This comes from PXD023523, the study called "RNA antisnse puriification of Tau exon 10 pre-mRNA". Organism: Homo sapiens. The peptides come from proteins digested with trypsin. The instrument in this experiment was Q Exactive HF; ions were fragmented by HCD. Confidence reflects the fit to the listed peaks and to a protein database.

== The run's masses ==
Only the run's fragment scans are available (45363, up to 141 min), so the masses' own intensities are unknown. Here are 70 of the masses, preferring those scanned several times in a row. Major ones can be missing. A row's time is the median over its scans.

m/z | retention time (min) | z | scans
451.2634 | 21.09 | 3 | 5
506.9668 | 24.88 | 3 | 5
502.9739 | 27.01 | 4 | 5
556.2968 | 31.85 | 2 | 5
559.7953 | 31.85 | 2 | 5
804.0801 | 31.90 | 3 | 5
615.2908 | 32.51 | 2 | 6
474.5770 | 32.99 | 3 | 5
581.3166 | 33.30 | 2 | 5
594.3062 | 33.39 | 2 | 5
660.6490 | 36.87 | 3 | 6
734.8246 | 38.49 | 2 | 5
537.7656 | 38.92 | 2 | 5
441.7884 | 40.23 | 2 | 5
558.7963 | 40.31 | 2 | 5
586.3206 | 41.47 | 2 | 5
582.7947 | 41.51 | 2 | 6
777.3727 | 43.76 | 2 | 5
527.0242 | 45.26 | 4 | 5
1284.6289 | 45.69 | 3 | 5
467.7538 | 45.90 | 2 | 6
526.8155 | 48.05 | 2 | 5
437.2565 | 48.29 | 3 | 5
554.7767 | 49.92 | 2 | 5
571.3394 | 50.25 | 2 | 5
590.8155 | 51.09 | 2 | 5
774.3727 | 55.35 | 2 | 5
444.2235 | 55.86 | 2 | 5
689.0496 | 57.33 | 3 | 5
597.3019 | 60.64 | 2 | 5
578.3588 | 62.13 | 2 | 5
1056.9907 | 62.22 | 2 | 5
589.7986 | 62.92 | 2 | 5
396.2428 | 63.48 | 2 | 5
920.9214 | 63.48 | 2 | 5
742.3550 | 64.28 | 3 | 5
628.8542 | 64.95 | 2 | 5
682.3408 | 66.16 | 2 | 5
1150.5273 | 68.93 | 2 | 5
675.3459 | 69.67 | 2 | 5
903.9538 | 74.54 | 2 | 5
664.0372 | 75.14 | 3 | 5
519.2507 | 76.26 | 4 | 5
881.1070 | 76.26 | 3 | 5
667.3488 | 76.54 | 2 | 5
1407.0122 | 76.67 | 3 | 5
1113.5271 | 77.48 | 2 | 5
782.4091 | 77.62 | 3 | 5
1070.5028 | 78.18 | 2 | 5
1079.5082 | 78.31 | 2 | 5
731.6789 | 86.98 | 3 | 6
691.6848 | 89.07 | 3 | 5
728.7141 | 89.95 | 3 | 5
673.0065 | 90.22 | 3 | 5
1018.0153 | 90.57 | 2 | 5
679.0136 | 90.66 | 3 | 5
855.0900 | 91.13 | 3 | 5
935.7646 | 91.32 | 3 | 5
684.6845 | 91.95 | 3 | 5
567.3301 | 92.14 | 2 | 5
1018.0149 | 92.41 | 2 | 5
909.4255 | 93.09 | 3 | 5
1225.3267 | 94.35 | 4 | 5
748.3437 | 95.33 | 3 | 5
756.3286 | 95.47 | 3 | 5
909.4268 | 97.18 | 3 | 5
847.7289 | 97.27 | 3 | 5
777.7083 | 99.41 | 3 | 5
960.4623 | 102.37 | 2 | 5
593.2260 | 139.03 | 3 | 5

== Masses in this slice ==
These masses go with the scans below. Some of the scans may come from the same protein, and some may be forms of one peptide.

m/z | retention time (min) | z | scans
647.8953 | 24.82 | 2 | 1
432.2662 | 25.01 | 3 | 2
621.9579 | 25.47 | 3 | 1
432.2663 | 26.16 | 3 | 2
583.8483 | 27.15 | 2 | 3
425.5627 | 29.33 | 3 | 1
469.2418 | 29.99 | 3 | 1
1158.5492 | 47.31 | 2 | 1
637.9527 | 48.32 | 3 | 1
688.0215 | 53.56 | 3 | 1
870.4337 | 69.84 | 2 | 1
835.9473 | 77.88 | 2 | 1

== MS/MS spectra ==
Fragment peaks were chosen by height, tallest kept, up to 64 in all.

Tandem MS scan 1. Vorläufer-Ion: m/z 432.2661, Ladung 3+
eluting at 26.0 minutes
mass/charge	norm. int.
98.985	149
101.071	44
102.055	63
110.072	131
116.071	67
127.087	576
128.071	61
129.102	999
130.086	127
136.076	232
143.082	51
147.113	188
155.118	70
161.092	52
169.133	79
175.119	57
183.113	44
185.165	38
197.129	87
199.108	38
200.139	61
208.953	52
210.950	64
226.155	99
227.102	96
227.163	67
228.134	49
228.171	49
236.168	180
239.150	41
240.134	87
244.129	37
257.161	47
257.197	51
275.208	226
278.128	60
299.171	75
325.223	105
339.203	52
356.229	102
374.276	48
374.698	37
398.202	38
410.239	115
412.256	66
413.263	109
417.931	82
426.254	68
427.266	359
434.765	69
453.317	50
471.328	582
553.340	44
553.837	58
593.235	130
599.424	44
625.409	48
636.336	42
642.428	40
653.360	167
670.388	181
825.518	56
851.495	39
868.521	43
Ion assignments: 147.113 y1 +K | 275.208 y2 +K | 374.276 y3 +V | 471.328 y4 +P | 236.168 y4++ | 642.428 y5 +K(+43.01) | 868.521 y7 +PE | 434.765 y7++ | 257.161 b2 +KQ | 356.229 b3 +V | 427.266 b4 +A | 653.360 b6 +PE | 129.102 y1-H2O | 130.086 y1-NH3 | 257.197 y2-H2O | 453.317 y4-H2O | 625.409 y5-NH3 | 851.495 y7-NH3 | 239.150 b2-H2O | 240.134 b2-NH3 | 339.203 b3-NH3 | 410.239 b4-NH3 | 636.336 b6-NH3 | 299.171 int(QVA) | 325.223 int(PVK) | 398.202 int(PEK(+43.01)) | 101.071 immonium Q | 102.055 immonium E
Matches:
* KQVAPEK(+43.01)PVKK, probability 90%
Source protein: Activated RNA polymerase II transcriptional coactivator p15 (SUB1, P53999)

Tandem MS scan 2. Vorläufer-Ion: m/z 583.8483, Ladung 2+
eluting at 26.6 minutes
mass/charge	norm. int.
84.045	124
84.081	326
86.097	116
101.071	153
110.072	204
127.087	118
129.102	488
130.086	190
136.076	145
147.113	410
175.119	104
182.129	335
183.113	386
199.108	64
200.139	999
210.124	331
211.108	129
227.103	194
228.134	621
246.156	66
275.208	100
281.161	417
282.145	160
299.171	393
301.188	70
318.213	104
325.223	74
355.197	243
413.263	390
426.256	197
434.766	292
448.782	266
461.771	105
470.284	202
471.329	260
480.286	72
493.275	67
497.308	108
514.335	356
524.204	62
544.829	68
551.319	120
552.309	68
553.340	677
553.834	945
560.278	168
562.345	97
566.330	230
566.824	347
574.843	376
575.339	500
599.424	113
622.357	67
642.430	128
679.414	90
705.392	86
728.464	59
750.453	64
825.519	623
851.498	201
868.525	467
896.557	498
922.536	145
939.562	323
Against scan 1, the neutral mass is about 128.09 Da lighter. Shared peaks include scan 1's y1, y5, y7 and y7++. Shifted by that mass: scan 1's b3 to 228.134 (b2 here), b4 to 299.171 (b3 here).
Ion assignments: 147.113 y1 +K | 318.213 y2 +K(+43.01) | 514.335 y4 +PV | 642.430 y5 +K | 868.525 y7 +PE | 434.766 y7++ | 939.562 y8 +A | 470.284 y8++ | 228.134 b2 +QV | 299.171 b3 +A | 129.102 y1-H2O | 130.086 y1-NH3 | 301.188 y2-NH3 | 497.308 y4-NH3 | 851.498 y7-NH3 | 426.256 y7-NH3++ | 922.536 y8-NH3 | 461.771 y8-NH3++ | 210.124 b2-H2O | 211.108 b2-NH3 | 281.161 b3-H2O | 282.145 b3-NH3 | 101.071 a1 | 200.139 a2 | 574.843 prec-H2O++ | 575.339 prec-NH3++ | 199.108 int(PE-CO) | 227.103 int(PE) | 325.223 int(KPV) | 355.197 int(PEK) | 551.319 int(PEKPV) | 84.045 immonium E-H2O | 84.081 immonium K-NH3
Matches:
* QVAPEKPVK(+43.01)K, probability 80%
* QVAPEK(+43.01)PVKK, probability 5%
Same sequence; the site is what is uncertain.
Source protein: Activated RNA polymerase II transcriptional coactivator p15 (SUB1, P53999)

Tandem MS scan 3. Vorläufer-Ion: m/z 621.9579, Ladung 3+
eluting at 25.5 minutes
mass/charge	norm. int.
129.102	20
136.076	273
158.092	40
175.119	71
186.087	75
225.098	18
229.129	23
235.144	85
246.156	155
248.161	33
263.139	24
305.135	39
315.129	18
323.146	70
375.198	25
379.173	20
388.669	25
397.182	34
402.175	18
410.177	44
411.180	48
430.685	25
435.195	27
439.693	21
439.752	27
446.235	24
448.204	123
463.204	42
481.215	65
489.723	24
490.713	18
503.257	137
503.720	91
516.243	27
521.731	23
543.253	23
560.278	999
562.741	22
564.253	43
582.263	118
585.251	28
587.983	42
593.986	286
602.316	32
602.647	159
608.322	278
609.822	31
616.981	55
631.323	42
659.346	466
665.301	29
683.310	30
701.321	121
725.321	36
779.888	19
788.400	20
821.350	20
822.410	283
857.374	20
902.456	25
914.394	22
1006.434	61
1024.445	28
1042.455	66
Ion assignments: none made
Matches: not identified

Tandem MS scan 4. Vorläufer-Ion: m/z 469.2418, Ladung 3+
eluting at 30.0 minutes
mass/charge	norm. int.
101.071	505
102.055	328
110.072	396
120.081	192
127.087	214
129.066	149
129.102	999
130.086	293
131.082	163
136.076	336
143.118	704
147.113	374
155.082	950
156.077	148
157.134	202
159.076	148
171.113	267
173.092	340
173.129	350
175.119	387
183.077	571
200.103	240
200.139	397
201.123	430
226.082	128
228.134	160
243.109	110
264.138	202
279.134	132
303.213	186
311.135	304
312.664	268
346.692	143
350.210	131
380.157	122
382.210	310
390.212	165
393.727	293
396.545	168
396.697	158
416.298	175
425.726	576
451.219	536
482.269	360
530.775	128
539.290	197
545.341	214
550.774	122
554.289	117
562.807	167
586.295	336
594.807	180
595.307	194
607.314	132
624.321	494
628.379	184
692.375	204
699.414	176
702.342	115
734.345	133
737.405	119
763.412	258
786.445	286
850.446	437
Ion assignments: 147.113 y1 +K | 303.213 y2 +R | 416.298 y3 +I | 545.341 y4 +E | 692.375 y5 +M(+15.99) | 346.692 y5++ | 763.412 y6 +A | 382.210 y6++ | 850.446 y7 +S | 425.726 y7++ | 482.269 y8++ +L | 539.290 y9++ +N | 129.102 y1-H2O | 130.086 y1-NH3 | 200.139 y3-NH3++ | 628.379 y5-CH4SO | 699.414 y6-CH4SO | 350.210 y6-CH4SO++ | 786.445 y7-CH4SO | 393.727 y7-CH4SO++ | 530.775 y9-NH3++ | 594.807 y10-NH3++ | 183.077 b2-H2O | 311.135 b3-H2O | 102.055 a1 | 173.092 a2 | 101.071 immonium Q | 595.307 y10-NH3++ isotope
Matches:
* EAQNLSAM(+15.99)EIRK, probability 99%
Source protein: Isoleucine--tRNA ligase, mitochondrial (IARS2, Q9NSE4)

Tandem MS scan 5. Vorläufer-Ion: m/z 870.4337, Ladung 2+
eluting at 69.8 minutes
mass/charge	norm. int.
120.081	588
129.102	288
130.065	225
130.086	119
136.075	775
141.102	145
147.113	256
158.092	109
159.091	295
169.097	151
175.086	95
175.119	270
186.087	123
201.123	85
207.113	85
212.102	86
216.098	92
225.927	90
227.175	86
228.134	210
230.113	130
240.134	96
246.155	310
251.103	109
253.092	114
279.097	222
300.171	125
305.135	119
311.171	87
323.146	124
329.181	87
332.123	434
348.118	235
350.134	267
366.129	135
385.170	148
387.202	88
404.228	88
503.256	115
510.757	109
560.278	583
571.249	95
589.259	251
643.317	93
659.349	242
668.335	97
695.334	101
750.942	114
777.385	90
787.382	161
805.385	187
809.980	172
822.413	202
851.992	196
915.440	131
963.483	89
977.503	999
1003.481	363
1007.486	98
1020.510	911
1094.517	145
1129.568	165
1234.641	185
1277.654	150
Ion assignments: 147.113 y1 +K | 695.334 y6 | 1020.510 y9 +PGK(+43.01) | 510.757 y9++ | 1277.654 y12 +GSI | 350.134 b3 +DSF | 129.102 y1-H2O | 130.086 y1-NH3 | 1003.481 y9-NH3 | 332.123 b3-H2O | 589.259 b6-H2O | 120.081 immonium F | 136.075 immonium Y
Matches:
* DSFLGSIPGK(+43.01)NAAEYK, probability 40%
Source protein: Isoleucine--tRNA ligase, mitochondrial (IARS2, Q9NSE4), if the peptide is right

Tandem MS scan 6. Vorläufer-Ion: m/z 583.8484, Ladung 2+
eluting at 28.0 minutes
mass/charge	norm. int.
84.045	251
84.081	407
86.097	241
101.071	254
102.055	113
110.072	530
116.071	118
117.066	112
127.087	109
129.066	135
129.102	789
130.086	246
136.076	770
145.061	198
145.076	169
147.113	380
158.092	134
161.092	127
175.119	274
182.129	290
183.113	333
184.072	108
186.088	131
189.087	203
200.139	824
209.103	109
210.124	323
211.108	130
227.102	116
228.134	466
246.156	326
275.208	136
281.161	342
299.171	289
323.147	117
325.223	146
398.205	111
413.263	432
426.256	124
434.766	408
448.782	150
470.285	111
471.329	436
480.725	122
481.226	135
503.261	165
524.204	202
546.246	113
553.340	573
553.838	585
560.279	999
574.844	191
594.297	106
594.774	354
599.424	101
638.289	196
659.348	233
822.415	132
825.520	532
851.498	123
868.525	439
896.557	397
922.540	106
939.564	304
Relative to scan 1, the neutral mass is about 128.09 Da lighter. Recurring here: scan 1's y1, y2, y4, y7 and y7++. Shifted by that mass: that scan's b3 to 228.134 (b2 here), b4 to 299.171 (b3 here).
Ion assignments: 147.113 y1 +K | 275.208 y2 +K | 471.329 y4 +PV | 868.525 y7 +PEK(+43.01) | 434.766 y7++ | 939.564 y8 +A | 470.285 y8++ | 228.134 b2 +QV | 299.171 b3 +A | 129.102 y1-H2O | 130.086 y1-NH3 | 851.498 y7-NH3 | 426.256 y7-NH3++ | 922.540 y8-NH3 | 210.124 b2-H2O | 211.108 b2-NH3 | 281.161 b3-H2O | 101.071 a1 | 200.139 a2 | 574.844 prec-H2O++ | 325.223 int(PVK) | 398.205 int(PEK(+43.01)) | 84.045 immonium E-H2O | 84.081 immonium K-NH3 | 102.055 immonium E
Matches:
* QVAPEK(+43.01)PVKK, probability 70%
Source protein: Activated RNA polymerase II transcriptional coactivator p15 (SUB1, P53999), if the peptide is right

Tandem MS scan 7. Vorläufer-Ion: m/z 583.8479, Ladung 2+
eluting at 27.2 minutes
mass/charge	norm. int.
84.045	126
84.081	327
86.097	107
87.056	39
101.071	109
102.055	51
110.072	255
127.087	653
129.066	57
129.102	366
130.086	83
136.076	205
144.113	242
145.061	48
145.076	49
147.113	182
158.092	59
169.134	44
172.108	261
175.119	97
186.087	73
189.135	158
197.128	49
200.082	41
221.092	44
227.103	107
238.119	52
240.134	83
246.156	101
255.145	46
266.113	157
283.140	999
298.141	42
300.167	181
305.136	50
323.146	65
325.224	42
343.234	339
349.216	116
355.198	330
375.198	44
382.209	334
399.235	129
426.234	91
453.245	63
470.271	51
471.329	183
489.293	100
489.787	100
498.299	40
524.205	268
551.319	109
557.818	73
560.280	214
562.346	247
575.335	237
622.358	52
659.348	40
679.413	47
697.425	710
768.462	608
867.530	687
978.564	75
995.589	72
Ion assignments: 147.113 y1 +K | 343.234 y3 +PV | 471.329 y4 +K | 697.425 y6 +PE | 349.216 y6++ | 768.462 y7 +A | 867.530 y8 +V | 995.589 y9 +Q | 498.299 y9++ | 300.167 b2 +K(+43.01)Q | 399.235 b3 +V | 470.271 b4 +A | 129.102 y1-H2O | 130.086 y1-NH3 | 325.224 y3-H2O | 679.413 y6-H2O | 978.564 y9-NH3 | 489.293 y9-H2O++ | 489.787 y9-NH3++ | 283.140 b2-NH3 | 382.209 b3-NH3 | 453.245 b4-NH3 | 144.113 a1 | 575.335 prec-NH3++ | 169.134 int(PV-CO) | 197.128 int(PV) | 227.103 int(PE) | 298.141 int(APE) | 355.198 int(PEK) | 426.234 int(APEK) | 551.319 int(PEKPV) | 84.045 immonium E-H2O | 84.081 immonium K-NH3 | 101.071 immonium Q | 102.055 immonium E
Matches:
* K(+43.01)QVAPEKPVK, probability 80%
* (+43.01)-KQVAPEKPVK, probability 10%
Same sequence; the site is what is uncertain.
Source protein: Activated RNA polymerase II transcriptional coactivator p15 (SUB1, P53999)

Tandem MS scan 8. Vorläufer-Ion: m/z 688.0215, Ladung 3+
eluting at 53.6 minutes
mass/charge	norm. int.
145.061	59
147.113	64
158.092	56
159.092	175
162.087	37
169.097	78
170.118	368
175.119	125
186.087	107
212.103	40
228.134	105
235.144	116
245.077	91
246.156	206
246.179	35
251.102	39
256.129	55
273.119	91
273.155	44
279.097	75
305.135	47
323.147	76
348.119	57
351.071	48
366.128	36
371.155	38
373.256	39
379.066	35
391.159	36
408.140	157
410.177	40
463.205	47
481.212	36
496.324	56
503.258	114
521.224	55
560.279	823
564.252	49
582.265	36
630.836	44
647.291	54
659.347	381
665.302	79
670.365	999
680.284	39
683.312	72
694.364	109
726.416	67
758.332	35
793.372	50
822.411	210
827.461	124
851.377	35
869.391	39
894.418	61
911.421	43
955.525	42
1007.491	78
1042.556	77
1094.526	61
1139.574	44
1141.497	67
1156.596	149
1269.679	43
Ion assignments: 147.113 y1 +K | 246.179 y2 +V | 496.324 y4 +HI | 726.416 y6 +TE | 827.461 y7 +T | 955.525 y8 +Q | 1042.556 y9 +S | 1156.596 y10 +N | 1269.679 y11 +I | 273.155 b2 +TK(+43.01) | 680.284 b5 +DEY | 793.372 b6 +L | 1139.574 y10-NH3 | 256.129 b2-NH3 | 371.155 b3-NH3
Matches:
* TK(+43.01)DEYLINSQTTEHIVK, probability 30%
* (+43.01)-TKDEYLINSQTTEHIVK, probability 10%
Same sequence; the site is what is uncertain.
Source protein: Isoleucine--tRNA ligase, mitochondrial (IARS2, Q9NSE4), if the peptide is right

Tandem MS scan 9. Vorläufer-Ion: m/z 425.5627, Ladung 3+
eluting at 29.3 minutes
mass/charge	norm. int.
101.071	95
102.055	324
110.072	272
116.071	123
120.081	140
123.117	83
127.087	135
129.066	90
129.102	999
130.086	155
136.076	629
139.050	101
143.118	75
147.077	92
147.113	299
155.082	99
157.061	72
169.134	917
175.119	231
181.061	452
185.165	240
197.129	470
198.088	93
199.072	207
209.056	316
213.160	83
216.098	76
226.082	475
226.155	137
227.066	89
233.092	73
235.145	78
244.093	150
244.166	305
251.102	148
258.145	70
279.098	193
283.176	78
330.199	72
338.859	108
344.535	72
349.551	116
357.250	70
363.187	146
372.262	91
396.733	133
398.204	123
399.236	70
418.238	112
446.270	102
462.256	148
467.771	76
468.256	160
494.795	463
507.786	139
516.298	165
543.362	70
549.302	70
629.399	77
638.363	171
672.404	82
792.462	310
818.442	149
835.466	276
Ion assignments: 147.113 y1 +K | 244.166 y2 +P | 372.262 y3 +K | 543.362 y4 +K(+43.01) | 672.404 y5 +E | 835.466 y6 +Y | 418.238 y6++ | 467.771 y7++ +V | 516.298 y8++ +P | 344.535 y8+++ | 244.093 b2 +EN | 129.102 y1-H2O | 130.086 y1-NH3 | 226.155 y2-H2O | 818.442 y6-NH3 | 507.786 y8-NH3++ | 226.082 b2-H2O | 227.066 b2-NH3 | 102.055 a1 | 216.098 a2 | 136.076 immonium Y
Matches:
* ENPVYEK(+43.01)KPK, probability 85%
Source protein: Large ribosomal subunit protein uL18 (RPL5, P46777)

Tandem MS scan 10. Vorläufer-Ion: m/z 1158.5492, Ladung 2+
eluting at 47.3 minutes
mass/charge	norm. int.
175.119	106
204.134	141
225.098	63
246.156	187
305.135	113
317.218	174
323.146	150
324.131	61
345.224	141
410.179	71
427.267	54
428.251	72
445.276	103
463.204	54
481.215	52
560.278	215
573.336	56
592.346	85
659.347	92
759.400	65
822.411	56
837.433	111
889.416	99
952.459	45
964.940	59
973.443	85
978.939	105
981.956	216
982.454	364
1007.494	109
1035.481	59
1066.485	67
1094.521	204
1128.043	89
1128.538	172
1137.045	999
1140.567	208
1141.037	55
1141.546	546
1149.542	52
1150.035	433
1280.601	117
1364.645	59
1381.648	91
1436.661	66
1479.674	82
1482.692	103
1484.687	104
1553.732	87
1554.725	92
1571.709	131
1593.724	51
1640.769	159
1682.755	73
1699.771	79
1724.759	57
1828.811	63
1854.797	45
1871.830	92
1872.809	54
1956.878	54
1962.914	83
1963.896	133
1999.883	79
Ion assignments: 204.134 y2 +GK | 317.218 y3 +I | 445.276 y4 +Q | 592.346 y5 +F | 837.433 y7 +NM | 952.459 y8 +D | 1484.687 y13 | 1571.709 y14 +S | 1699.771 y15 +Q | 1066.485 y19++ | 1364.645 b13 | 1479.674 b14 +D | 1593.724 b15 +N | 1724.759 b16 +M | 1871.830 b17 +F | 1999.883 b18 +Q | 427.267 y4-H2O | 428.251 y4-NH3 | 1682.755 y15-NH3 | 1854.797 b17-NH3 | 1149.542 prec-H2O++ | 1150.035 prec-NH3++
Matches:
* ALSSSK(+43.01)QSSSSRDDNMFQIGK, probability 90%
Source protein: Activated RNA polymerase II transcriptional coactivator p15 (SUB1, P53999)

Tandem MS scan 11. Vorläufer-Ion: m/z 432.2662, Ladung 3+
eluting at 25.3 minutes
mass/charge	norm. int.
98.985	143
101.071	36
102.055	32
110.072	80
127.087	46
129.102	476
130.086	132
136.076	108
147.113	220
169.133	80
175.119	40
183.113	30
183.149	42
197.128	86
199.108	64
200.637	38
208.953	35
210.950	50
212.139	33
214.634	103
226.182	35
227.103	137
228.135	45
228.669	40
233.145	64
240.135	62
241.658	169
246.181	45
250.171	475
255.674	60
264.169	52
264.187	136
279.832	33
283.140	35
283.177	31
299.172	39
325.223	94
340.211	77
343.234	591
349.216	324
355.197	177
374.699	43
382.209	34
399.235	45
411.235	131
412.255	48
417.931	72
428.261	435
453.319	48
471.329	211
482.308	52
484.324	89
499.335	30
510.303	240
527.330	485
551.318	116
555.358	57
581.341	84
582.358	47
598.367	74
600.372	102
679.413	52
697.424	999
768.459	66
Ion assignments: 147.113 y1 +K | 246.181 y2 +V | 343.234 y3 +P | 471.329 y4 +K | 600.372 y5 +E | 697.424 y6 +P | 349.216 y6++ | 768.459 y7 +A | 428.261 b3 +K(+43.01)KQ | 214.634 b3++ | 527.330 b4 +V | 264.169 b4++ | 598.367 b5 +A | 129.102 y1-H2O | 130.086 y1-NH3 | 325.223 y3-H2O | 453.319 y4-H2O | 582.358 y5-H2O | 679.413 y6-H2O | 340.211 y6-H2O++ | 283.177 b2-NH3 | 411.235 b3-NH3 | 510.303 b4-NH3 | 581.341 b5-NH3 | 499.335 a4 | 169.133 int(PV-CO) | 197.128 int(PV) | 199.108 int(PE-CO) | 227.103 int(PE) | 228.135 int(QV) | 299.172 int(QVA) | 355.197 int(PEK) | 551.318 int(PEKPV) | 101.071 immonium Q | 102.055 immonium E
Matches:
* K(+43.01)KQVAPEKPVK, probability 60%
* KK(+43.01)QVAPEKPVK, probability 20%
* (+43.01)-KKQVAPEKPVK, probability 10%
Same sequence; the site is what is uncertain.
Source protein: Activated RNA polymerase II transcriptional coactivator p15 (SUB1, P53999)

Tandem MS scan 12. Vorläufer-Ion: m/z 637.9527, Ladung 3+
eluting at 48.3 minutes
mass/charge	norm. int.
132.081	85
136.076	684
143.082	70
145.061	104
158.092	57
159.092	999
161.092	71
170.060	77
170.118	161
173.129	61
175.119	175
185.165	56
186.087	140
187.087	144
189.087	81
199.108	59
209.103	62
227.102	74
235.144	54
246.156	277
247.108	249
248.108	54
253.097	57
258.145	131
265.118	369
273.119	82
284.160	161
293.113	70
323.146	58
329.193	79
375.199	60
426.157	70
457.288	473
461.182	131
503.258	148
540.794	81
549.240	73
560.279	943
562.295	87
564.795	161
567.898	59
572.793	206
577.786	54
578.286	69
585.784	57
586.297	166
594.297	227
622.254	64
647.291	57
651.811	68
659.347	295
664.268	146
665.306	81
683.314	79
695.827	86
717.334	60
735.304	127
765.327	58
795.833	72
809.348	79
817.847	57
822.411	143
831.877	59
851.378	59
Ion assignments: none made
Matches: not identified

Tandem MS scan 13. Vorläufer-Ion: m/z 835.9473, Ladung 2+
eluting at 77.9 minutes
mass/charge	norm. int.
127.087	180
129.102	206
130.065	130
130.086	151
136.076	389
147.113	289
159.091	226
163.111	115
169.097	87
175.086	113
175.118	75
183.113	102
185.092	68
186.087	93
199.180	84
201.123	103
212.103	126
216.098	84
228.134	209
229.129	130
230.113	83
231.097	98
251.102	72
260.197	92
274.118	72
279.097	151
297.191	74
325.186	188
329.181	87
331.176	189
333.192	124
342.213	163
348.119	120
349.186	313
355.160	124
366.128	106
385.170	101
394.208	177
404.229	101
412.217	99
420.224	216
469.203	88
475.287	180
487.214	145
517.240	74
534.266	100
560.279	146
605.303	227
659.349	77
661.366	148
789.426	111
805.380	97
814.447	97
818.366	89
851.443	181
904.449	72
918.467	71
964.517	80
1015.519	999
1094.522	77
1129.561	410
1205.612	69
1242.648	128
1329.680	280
Ion assignments: 147.113 y1 +K | 260.197 y2 +L | 475.287 y4 +SQ | 661.366 y5 +W | 789.426 y6 +Q | 918.467 y7 +E | 1015.519 y8 +P | 1129.561 y9 +N | 1242.648 y10 +L | 1329.680 y11 +S | 229.129 b2 +K(+43.01)G | 342.213 b3 +I | 129.102 y1-H2O | 130.086 y1-NH3 | 212.103 b2-NH3 | 325.186 b3-NH3 | 412.217 b4-NH3 | 329.181 int(SQL) | 355.160 int(PEQ) | 469.203 int(NPEQ) | 159.091 immonium W
Matches:
* K(+43.01)GISLNPEQWSQLK, probability 90%
Source protein: Activated RNA polymerase II transcriptional coactivator p15 (SUB1, P53999)

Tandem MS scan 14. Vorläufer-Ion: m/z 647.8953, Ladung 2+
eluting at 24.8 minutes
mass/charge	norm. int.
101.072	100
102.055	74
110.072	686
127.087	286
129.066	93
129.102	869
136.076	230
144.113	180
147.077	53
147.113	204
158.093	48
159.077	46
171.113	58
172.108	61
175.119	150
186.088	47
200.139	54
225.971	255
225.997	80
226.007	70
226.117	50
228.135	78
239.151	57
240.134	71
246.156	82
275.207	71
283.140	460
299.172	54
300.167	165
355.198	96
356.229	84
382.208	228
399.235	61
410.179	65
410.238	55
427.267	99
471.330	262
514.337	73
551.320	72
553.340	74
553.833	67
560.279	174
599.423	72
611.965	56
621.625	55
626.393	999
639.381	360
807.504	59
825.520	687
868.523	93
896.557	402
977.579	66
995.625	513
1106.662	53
The same neutral mass as scan 1, in a different charge state. A modification may sit on another residue here, which would move the fragments between the two sites. The peaks in common include scan 1's y1, y2 and y4.
Ion assignments: 147.113 y1 +K | 275.207 y2 +K | 471.330 y4 +PV | 599.423 y5 +K | 825.520 y7 +PE | 896.557 y8 +A | 995.625 y9 +V | 300.167 b2 +K(+43.01)Q | 399.235 b3 +V | 129.102 y1-H2O | 807.504 y7-H2O | 1106.662 y10-NH3 | 553.340 y10-H2O++ | 553.833 y10-NH3++ | 283.140 b2-NH3 | 382.208 b3-NH3 | 144.113 a1 | 639.381 prec-NH3++ | 171.113 int(VA) | 200.139 int(QV-CO) | 228.135 int(QV) | 299.172 int(QVA) | 355.198 int(PEK) | 551.320 int(PEKPV) | 101.072 immonium Q | 102.055 immonium E
Matches:
* K(+43.01)QVAPEKPVKK, probability 90%
Source protein: Activated RNA polymerase II transcriptional coactivator p15 (SUB1, P53999)

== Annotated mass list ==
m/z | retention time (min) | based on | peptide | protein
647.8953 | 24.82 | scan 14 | K(+43.01)QVAPEKPVKK | SUB1
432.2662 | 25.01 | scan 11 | K(+43.01)KQVAPEKPVK (site uncertain) | SUB1
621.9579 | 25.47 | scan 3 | unknown | -
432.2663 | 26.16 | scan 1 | KQVAPEK(+43.01)PVKK | SUB1
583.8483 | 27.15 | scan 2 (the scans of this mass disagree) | QVAPEKPVK(+43.01)K (site uncertain) | SUB1
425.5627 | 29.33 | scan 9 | ENPVYEK(+43.01)KPK | RPL5
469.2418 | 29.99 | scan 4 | EAQNLSAM(+15.99)EIRK | IARS2
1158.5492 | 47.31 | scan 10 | ALSSSK(+43.01)QSSSSRDDNMFQIGK | SUB1
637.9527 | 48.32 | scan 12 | unknown | -
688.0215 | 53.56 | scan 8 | TK(+43.01)DEYLINSQTTEHIVK (only a guess) | IARS2, if the peptide is right
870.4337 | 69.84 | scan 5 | DSFLGSIPGK(+43.01)NAAEYK (only a guess) | IARS2, if the peptide is right
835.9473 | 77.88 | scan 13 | K(+43.01)GISLNPEQWSQLK | SUB1

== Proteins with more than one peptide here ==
- Scans 1, 2, 7, 10, 11, 13 and 14: 6 peptides of Activated RNA polymerase II transcriptional coactivator p15 (SUB1, P53999). These scans cover residues 28-39, 48-68 and 101-114 of its 127 residues. Scan 6 may belong here too.